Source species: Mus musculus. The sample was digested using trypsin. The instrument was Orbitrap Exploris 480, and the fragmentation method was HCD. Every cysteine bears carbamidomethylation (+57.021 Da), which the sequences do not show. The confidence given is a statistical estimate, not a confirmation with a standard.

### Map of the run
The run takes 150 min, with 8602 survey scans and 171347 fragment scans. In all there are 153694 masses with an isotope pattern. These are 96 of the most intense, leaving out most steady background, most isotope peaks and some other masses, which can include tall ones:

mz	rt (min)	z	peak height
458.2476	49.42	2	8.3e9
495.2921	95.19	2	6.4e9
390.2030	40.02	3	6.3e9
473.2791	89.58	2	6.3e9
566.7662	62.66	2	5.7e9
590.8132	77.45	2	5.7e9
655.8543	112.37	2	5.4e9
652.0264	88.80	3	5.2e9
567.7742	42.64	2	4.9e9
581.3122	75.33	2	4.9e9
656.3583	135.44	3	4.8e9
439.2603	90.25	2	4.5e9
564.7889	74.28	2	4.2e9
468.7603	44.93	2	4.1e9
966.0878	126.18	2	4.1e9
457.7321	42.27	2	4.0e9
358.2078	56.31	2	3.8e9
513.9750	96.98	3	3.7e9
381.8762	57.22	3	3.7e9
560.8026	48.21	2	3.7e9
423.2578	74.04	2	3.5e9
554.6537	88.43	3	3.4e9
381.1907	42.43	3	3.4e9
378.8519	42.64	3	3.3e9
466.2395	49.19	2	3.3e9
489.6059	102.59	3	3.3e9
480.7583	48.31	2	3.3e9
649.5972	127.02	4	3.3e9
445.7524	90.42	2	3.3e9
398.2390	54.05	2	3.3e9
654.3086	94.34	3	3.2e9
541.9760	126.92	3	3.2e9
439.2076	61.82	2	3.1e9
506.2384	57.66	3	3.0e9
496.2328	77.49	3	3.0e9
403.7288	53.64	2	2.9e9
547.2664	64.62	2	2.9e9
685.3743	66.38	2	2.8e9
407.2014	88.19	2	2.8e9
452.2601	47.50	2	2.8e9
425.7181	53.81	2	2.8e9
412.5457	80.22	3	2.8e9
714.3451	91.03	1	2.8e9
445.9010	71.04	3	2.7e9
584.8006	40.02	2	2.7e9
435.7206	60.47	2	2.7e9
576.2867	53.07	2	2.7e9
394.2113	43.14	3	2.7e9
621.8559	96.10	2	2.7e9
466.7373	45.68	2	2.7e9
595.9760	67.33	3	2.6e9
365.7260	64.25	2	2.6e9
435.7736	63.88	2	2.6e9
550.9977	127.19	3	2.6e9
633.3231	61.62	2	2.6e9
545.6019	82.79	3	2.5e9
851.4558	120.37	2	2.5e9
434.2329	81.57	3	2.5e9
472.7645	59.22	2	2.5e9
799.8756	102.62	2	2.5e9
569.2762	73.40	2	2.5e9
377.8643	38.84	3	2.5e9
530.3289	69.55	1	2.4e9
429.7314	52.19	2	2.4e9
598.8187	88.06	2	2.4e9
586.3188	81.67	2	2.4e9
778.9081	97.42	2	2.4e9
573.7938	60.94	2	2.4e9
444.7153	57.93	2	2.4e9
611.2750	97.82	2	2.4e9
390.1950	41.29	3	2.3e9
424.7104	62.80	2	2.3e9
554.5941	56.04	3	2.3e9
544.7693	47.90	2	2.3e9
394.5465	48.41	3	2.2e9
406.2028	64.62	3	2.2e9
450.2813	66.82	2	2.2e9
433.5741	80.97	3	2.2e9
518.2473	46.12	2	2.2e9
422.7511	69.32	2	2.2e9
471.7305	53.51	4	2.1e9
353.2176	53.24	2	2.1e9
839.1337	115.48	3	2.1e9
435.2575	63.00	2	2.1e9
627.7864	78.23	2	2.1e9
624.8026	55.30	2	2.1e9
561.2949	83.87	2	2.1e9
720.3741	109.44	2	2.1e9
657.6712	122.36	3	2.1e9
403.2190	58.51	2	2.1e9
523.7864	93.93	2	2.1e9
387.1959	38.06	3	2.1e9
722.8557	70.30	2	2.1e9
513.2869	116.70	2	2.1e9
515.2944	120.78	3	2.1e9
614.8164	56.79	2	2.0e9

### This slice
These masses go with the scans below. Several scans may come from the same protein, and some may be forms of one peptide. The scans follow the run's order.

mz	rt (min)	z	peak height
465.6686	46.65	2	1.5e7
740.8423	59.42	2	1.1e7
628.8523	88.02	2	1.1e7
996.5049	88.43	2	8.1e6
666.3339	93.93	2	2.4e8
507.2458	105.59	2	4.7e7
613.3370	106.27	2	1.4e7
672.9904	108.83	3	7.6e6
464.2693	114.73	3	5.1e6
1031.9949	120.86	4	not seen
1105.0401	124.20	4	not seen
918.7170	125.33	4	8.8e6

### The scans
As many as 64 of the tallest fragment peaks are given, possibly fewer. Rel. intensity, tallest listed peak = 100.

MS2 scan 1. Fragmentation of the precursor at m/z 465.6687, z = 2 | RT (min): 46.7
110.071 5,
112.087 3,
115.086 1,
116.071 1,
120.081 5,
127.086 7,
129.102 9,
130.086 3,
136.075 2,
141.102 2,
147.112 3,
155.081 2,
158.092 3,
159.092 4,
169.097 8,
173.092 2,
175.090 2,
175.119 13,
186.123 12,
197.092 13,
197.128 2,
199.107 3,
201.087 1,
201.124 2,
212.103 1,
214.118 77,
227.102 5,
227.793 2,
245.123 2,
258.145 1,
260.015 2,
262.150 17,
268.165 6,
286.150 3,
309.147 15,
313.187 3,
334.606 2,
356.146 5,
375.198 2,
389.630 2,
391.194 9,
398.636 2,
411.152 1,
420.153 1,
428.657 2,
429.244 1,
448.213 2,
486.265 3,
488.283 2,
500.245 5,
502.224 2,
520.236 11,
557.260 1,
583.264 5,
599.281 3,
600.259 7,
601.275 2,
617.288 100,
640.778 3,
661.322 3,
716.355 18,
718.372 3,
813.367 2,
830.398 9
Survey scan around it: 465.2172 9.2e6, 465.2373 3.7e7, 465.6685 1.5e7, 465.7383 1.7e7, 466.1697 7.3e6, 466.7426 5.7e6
Peptide matches: unassigned
Part of the spectrum fits: VNVPEESR, 2+, precursor 465.24. Ions: y1 175.119, b2 214.118, y2 262.150, b3 313.187, y3 391.194, y4 520.236, y5 617.288, y6 716.355, y7 830.398

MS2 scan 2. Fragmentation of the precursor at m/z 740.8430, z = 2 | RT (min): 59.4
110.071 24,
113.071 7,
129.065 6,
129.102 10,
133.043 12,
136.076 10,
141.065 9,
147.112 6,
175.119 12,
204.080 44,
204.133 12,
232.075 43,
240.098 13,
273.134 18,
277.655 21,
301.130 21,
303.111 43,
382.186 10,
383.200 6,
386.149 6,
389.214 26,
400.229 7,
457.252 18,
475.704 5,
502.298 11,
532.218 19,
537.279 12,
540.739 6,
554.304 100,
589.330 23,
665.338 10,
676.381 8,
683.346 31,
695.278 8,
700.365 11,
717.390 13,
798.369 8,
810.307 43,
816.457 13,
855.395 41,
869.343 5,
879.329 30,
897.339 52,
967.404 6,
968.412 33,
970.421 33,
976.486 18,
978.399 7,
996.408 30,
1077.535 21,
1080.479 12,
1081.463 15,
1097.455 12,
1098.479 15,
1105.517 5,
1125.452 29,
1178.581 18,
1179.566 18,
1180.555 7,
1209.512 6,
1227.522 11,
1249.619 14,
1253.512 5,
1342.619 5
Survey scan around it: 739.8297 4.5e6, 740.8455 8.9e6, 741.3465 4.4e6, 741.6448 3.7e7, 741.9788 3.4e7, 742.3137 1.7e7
Peptide matches:
1. CAATTCVQSLGQGK (90%)
Source protein: NGFI-A-binding protein 1 (Nab1, Q61122)
Fragment matches:
  204.080 a2
  232.075 b2
  303.111 b3
  389.214 y4
  589.330 y6
  1077.535 y10
  1178.581 y11
  976.486 y9
  1249.619 y12
  816.457 y8
  717.390 y7
  133.043 a1
  204.133 y2
  502.298 y5
  700.365 y7-17
  129.102 y1-18
  386.149 b4-18
  147.112 y1
Probable co-eluting peptide: MREDYDSVEQDGDEPGPQR, 3+, precursor 741.64. Ions: y1 175.119, y3 400.229, y4 457.252, b4 532.218, y5 554.304, y6 683.346, b5 695.278, y7 798.369, b6 810.307, y8 855.395, b7 897.339, y9 970.421, b8 996.408, y10 1098.479, b9 1125.452, y11 1227.522, b10 1253.512

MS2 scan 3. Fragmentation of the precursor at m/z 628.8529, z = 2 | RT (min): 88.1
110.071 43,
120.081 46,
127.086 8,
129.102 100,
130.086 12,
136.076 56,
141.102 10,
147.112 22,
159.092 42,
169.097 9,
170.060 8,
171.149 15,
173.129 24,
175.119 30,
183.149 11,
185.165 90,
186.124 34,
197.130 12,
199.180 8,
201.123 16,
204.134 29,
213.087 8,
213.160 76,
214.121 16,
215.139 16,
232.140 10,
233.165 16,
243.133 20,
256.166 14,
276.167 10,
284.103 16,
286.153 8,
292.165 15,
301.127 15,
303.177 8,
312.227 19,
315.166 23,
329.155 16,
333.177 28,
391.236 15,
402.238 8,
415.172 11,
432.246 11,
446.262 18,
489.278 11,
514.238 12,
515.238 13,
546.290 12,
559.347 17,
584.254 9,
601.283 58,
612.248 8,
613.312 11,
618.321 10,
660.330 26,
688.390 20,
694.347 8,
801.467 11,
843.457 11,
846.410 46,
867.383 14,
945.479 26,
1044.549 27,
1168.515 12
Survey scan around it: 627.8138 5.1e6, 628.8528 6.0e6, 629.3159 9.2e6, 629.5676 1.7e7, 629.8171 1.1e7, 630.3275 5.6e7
Peptide matches:
1. VIVVWNNVGEK (95%)
2. VIVVWNNVEGK (5%)
Source protein: Exostosin-like 2 (Extl2, Q9ES89)
Fragment matches (first sequence):
  129.102 y1-18
  185.165 a2
  213.160 b2
  846.410 y7
  159.092 immonium W
  333.177 y3
  1044.549 y9
  660.330 y6
  945.479 y8
  315.166 y3-18
  147.112 y1
  312.227 b3
  130.086 y1-17
  546.290 y5
  514.238 int VWNN
  432.246 y4
  415.172 int WNN
Probable co-eluting peptide: WNTEDKVSHVSTGGGASLELLEGK, 4+, precursor 629.32. Ions: y2 204.134, b2 301.127, y4 446.262, y5 559.347, y6 688.390, y7 801.467

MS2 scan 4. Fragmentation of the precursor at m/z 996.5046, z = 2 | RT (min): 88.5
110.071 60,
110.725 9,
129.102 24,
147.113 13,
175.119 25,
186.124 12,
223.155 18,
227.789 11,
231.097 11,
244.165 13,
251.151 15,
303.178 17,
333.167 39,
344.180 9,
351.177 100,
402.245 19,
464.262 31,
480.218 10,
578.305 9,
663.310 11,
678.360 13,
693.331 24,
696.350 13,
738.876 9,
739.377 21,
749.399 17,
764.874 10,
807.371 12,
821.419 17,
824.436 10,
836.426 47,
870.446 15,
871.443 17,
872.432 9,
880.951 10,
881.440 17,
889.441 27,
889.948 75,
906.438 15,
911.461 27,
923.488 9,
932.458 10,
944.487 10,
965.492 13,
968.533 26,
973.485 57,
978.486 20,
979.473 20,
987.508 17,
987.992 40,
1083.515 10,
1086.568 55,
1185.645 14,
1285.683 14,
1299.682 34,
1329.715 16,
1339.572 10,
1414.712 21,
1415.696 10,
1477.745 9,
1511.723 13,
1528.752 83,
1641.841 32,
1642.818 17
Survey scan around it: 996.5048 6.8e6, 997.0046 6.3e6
Peptide matches:
1. NVHINDNVLHSAFEVGAR (99%)
Source protein: GDP-L-fucose synthase (Gfus, P23591)
Fragment matches:
  351.177 b3
  1528.752 y14
  889.948 y16^2
  110.071 immonium H
  973.485 y9
  1086.568 y10
  836.426 y8
  987.992 precursor-17^2
  333.167 b3-18
  1299.682 y12
  1641.841 y15
  464.262 b4
  175.119 y1
  693.331 b6
  1414.712 y13
  402.245 y4
  223.155 int HI-28
  303.178 y3
  881.440 y16-17^2
  749.399 y7
  821.419 y15^2
  987.508 precursor-18^2
  251.151 int HI
  906.438 b8
  1185.645 y11
  1511.723 y14-17
  678.360 y6
  807.371 b7
  186.124 a2
  880.951 y16-18^2
  480.218 int HIND
  764.874 y14^2
  578.305 b5

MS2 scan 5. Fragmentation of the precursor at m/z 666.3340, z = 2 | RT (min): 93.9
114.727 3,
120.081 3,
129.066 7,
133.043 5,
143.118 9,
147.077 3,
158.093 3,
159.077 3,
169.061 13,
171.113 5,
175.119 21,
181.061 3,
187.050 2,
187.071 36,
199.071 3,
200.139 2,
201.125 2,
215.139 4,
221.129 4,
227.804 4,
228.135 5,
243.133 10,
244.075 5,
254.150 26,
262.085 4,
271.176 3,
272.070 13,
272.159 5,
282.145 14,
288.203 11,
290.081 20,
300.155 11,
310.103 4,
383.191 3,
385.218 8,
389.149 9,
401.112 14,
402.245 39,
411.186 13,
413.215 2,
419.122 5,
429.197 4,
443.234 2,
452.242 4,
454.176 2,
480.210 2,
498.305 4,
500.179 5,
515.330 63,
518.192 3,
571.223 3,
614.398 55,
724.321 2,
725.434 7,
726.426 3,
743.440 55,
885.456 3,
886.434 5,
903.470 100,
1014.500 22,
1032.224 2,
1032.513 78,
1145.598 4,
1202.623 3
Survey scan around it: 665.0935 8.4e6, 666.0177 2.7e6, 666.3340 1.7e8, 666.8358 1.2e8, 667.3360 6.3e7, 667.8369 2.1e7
Peptide matches:
1. EGIECEVINLR (99%)
Source protein: Pyruvate dehydrogenase E1 component subunit beta, mitochondrial (Pdhb, Q9D051)
Fragment matches:
  903.470 y7
  1032.513 y8
  515.330 y4
  614.398 y5
  743.440 y6
  402.245 y3
  187.071 b2
  1014.500 y8-18
  175.119 y1
  290.081 int EC
  282.145 b3-18
  401.112 int ECE-18
  411.186 b4-18
  169.061 b2-18
  272.070 int EC-18
  300.155 b3
  288.203 y2
  243.133 int IE
  389.149 int CEV
  143.118 int GI-28
  385.218 y3-17
  725.434 y6-18
  171.113 int GI
  419.122 int ECE
  228.135 int IN
  133.043 immonium C(cam)
  272.159 a3
  452.242 y7^2
  262.085 int EC-28
  215.139 int IE-28
  498.305 y4-17
  429.197 b4
  1145.598 y9
  518.192 int ECEV
  159.077 a2
  1202.623 y10
  158.093 y1-17
  571.223 b5-18
  271.176 y2-17
  885.456 y7-18
  200.139 int IN-28
  443.234 y7-18^2

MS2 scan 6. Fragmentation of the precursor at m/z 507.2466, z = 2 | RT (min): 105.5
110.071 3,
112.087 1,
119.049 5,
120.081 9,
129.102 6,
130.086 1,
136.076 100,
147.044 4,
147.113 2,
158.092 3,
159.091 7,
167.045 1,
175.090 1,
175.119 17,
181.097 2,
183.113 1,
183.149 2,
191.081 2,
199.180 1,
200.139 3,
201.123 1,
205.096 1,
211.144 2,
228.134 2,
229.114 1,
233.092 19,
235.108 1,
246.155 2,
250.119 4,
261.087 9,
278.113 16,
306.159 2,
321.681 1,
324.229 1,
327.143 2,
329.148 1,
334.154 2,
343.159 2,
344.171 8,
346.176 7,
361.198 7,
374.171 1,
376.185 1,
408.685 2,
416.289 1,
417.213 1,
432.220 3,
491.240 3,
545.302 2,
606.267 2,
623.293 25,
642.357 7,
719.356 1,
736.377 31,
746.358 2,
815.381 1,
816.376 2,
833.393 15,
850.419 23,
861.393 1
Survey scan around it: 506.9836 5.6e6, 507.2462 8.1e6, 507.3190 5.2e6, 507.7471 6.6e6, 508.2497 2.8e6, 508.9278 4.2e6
Peptide matches:
1. YNLDFWR (99%)
Source protein: GDP-L-fucose synthase (Gfus, P23591)
Fragment matches:
  136.076 immonium Y
  736.377 y5
  623.293 y4
  850.419 y6
  175.119 y1
  278.113 b2
  833.393 y6-17
  120.081 immonium F
  261.087 b2-17
  344.171 y2-17
  361.198 y2
  159.091 immonium W
  250.119 a2
  491.240 y3-17
  200.139 int NL-28
  158.092 y1-17
  228.134 int NL
  606.267 y4-17
  306.159 int FW-28
  334.154 int FW
  343.159 int NLD
  719.356 y5-17
  376.185 int LDF
  112.087 immonium R-17
  374.171 b3-17

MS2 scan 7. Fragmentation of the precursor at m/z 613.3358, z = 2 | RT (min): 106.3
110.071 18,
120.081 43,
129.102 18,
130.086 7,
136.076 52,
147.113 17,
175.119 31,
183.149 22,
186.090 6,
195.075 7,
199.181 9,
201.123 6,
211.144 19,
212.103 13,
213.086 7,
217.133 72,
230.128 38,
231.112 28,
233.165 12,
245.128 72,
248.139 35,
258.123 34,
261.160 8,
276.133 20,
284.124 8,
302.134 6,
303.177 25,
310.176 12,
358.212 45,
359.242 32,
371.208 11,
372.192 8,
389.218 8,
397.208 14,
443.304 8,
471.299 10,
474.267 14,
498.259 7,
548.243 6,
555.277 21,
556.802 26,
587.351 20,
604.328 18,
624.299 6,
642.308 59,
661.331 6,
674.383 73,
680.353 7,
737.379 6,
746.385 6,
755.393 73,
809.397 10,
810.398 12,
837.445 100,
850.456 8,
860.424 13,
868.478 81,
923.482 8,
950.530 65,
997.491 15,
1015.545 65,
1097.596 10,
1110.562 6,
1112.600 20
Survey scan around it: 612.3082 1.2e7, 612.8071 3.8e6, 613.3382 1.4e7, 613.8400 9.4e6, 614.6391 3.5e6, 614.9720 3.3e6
Peptide matches:
1. QFIYSLDLAR (90%)
Source protein: GDP-L-fucose synthase (Gfus, P23591)
Fragment matches:
  837.445 y7
  674.383 y6
  950.530 y8
  136.076 immonium Y
  120.081 immonium F
  248.139 a2
  258.123 b2-18
  359.242 y3
  175.119 y1
  276.133 b2
  587.351 y5
  604.328 precursor-18^2
  474.267 y4
  371.208 b3-18
  1097.596 y9
  372.192 b3-17
  389.218 b3

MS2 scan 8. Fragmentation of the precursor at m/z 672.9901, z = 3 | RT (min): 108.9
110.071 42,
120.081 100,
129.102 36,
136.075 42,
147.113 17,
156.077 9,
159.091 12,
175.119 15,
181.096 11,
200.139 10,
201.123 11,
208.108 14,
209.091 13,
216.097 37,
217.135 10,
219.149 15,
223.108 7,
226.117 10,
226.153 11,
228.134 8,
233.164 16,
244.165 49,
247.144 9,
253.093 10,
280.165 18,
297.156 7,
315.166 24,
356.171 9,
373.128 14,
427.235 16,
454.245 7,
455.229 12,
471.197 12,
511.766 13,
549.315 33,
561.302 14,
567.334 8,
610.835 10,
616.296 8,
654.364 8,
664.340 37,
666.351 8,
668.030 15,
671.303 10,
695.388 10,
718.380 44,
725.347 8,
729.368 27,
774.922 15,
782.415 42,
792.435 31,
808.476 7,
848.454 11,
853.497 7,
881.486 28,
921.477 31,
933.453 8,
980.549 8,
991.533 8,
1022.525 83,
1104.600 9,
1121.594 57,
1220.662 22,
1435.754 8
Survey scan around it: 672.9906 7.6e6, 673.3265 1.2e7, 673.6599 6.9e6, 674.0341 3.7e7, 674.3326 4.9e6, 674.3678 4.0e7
Peptide matches:
1. YSNIMISQFGFPYANHK (60%)
Source protein: Exostosin-like 2 (Extl2, Q9ES89), if the peptide is right
Fragment matches:
  120.081 immonium F
  136.075 immonium Y
  110.071 immonium H
  129.102 y1-18
  729.368 y6
  147.113 y1
  933.453 y8
  223.108 a2

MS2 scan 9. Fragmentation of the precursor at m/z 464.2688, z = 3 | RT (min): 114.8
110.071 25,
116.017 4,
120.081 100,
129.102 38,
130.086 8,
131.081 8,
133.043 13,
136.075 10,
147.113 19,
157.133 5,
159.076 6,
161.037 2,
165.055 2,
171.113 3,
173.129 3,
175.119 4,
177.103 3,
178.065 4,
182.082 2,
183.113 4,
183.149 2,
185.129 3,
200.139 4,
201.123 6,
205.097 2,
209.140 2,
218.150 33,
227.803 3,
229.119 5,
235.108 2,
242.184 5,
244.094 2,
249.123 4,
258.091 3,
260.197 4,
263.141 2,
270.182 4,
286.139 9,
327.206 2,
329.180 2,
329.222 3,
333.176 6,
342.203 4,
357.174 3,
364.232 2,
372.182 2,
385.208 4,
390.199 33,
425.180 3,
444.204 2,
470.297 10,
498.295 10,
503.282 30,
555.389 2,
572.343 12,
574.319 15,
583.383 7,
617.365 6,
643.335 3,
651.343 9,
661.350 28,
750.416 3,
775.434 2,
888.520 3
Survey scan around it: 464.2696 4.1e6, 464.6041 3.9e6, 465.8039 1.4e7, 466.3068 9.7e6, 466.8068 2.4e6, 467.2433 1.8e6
Peptide matches:
1. IKLDLFSALGDAK (99%)
Source protein: Macoilin (Maco1, Q7TQE6)
Fragment matches:
  120.081 immonium F
  129.102 y1-18
  390.199 y4
  218.150 y2
  503.282 y5
  661.350 y7
  147.113 y1
  574.319 y6
  470.297 b4
  286.139 int LGD
  131.081 int SA-28
  130.086 y1-17
  583.383 b5
  201.123 y2-17
  333.176 y3
  159.076 int SA
  157.133 int AL-28
  229.119 int LD
  242.184 b2
  200.139 y2-18
  342.203 int LDL
  171.113 int LG
  643.335 y7-18
  357.174 int ALGD
  185.129 int AL
  888.520 b8
  244.094 int GDA
  235.108 int FS
  329.180 int SALG
  555.389 a5

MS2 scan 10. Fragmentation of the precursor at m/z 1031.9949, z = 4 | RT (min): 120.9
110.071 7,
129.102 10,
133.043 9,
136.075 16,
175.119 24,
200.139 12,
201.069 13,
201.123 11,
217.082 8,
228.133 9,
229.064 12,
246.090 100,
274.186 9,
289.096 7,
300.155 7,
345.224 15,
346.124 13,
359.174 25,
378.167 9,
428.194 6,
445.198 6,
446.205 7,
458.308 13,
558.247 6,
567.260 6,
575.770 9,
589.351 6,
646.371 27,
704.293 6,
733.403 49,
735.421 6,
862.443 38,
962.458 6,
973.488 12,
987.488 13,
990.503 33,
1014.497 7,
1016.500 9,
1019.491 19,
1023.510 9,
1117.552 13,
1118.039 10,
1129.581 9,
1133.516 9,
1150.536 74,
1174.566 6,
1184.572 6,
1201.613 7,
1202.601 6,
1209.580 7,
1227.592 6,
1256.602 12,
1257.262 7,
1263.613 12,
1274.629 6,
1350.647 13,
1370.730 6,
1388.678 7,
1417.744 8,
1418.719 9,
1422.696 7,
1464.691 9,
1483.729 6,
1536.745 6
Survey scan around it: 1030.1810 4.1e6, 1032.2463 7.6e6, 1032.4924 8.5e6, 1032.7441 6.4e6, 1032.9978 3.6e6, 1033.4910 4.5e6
Peptide matches:
1. MNLSEEVDLEDYVARPDKISGADINSICQESGMLAVR (90%)
Source protein: 26S proteasome regulatory subunit 6B (Psmc4, P54775)
Fragment matches:
  246.090 b2
  1150.536 y10
  733.403 y7
  862.443 y8
  990.503 y9
  646.371 y6
  359.174 b3
  175.119 y1
  136.075 immonium Y
  345.224 y3
  458.308 y4
  346.124 int SEE
  1350.647 y12
  200.139 int NL-28
  1263.613 y11
  229.064 b2-17
  201.123 int LS
  274.186 y2
  133.043 immonium C(cam)
  1464.691 y13
  1133.516 y10-17
  228.133 int NL
  378.167 int DYV
  575.770 y10^2
  217.082 int SE
  300.155 int ADI
  289.096 int CQ
  446.205 b4
  704.293 b6
  589.351 y5
  567.260 y10-17^2
  428.194 b4-18

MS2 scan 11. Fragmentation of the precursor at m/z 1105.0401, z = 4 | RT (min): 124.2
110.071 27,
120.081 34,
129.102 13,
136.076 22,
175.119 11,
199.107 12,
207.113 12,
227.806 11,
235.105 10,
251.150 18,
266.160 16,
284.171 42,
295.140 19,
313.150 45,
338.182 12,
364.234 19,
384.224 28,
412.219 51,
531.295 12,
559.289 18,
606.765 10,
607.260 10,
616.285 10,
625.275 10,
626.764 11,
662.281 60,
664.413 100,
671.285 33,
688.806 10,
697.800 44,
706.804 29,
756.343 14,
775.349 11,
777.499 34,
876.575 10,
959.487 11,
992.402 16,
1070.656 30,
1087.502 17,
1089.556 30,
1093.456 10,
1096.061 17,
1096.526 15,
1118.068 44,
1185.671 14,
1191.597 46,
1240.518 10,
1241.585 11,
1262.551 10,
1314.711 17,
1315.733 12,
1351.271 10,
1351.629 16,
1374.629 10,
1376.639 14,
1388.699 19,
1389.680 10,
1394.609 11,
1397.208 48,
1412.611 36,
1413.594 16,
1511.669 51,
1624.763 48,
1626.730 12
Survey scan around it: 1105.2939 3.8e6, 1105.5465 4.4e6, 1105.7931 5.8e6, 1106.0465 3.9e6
Peptide matches:
1. AYFQQHGCTFTAVIPTNVFGPYDNFNIEDGHVLPGLIHK (99%)
Source protein: GDP-L-fucose synthase (Gfus, P23591)
Fragment matches:
  664.413 y6
  662.281 b11-18^2
  412.219 int PTNV
  1511.669 b13
  1397.208 y25^2
  1624.763 b14
  1191.597 y21^2
  313.150 int PTN
  697.800 b12-18^2
  1118.068 y20^2
  284.171 y2
  1412.611 b12
  120.081 immonium F
  777.499 y7
  671.285 b11^2
  1089.556 y19^2
  1070.656 y10
  706.804 b12^2
  110.071 immonium H
  136.076 immonium Y
  295.140 int PTN-18
  1388.699 y25-17^2
  364.234 int LIH
  251.150 int IH
  559.289 int PTNVF
  1314.711 y12
  266.160 y2-18
  992.402 b8
  756.343 b13^2
  1185.671 y11
  129.102 y1-18
  207.113 a2
  199.107 int PT
  1394.609 b12-18
  775.349 b6
  959.487 y17^2
  1241.585 b22-18^2
  876.575 y8
  1093.456 b9
  235.105 b2
  1240.518 b10

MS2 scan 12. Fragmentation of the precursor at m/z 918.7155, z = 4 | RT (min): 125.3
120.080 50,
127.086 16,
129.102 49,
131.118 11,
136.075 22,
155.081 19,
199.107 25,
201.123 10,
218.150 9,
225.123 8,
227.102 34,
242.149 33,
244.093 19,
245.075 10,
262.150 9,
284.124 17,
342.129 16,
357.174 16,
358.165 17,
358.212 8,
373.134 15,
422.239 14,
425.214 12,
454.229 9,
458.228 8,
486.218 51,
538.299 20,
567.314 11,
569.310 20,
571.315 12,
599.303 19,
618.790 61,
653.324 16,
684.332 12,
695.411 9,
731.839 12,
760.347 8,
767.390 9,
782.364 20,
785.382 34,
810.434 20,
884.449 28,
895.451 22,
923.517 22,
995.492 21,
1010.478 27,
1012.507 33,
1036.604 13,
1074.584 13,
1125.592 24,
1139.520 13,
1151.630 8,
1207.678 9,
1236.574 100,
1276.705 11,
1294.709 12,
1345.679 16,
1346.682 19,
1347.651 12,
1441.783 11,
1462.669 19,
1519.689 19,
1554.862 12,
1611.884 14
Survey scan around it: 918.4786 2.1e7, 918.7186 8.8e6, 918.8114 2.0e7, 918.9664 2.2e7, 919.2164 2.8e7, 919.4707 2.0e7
Peptide matches:
1. IQDEIPALSVSRPQTGLSFLGPEPEDLEDLYSR (99%)
Source protein: 26S proteasome regulatory subunit 6B (Psmc4, P54775)
Fragment matches:
  1236.574 y10
  618.790 y10^2
  486.218 b4
  120.080 immonium F
  227.102 int PE
  242.149 b2
  1010.478 y8
  199.107 int PE-28
  895.451 y7
  136.075 immonium Y
  538.299 y4
  782.364 y6
  244.093 int QD
  1462.669 y12
  1519.689 y13
  155.081 int GP
  599.303 b5
  284.124 int GPE
  127.086 int GP-28
  653.324 y5
  342.129 int PED
  357.174 b3
  373.134 int QDE
  1139.520 y9
  425.214 y3
  731.839 y12^2
  245.075 int DE
  201.123 int LS
  767.390 b7
  262.150 y2
  760.347 y13^2
  225.123 b2-17

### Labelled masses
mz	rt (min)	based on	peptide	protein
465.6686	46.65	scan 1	no label	-
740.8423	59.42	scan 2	CAATTCVQSLGQGK	Nab1
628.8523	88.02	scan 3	VIVVWNNVGEK	Extl2
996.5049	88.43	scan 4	NVHINDNVLHSAFEVGAR	Gfus
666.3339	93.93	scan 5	EGIECEVINLR	Pdhb
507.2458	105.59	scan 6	YNLDFWR	Gfus
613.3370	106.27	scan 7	QFIYSLDLAR	Gfus
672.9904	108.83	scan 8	YSNIMISQFGFPYANHK (uncertain)	Extl2, if the peptide is right
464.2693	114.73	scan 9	IKLDLFSALGDAK	Maco1
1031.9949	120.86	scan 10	MNLSEEVDLEDYVARPDKISGADINSICQESGMLAVR	Psmc4
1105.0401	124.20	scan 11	AYFQQHGCTFTAVIPTNVFGPYDNFNIEDGHVLPGLIHK	Gfus
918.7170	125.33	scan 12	IQDEIPALSVSRPQTGLSFLGPEPEDLEDLYSR	Psmc4

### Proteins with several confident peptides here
- Scans 4, 6, 7 and 11: 4 peptides of GDP-L-fucose synthase (Gfus, P23591). These scans cover residues 82-88, 90-107, 156-194 and 216-225 of its 321 residues.
- Scans 10 and 12: 2 peptides of 26S proteasome regulatory subunit 6B (Psmc4, P54775). These scans cover residues 11-43 and 352-388 of its 418 residues.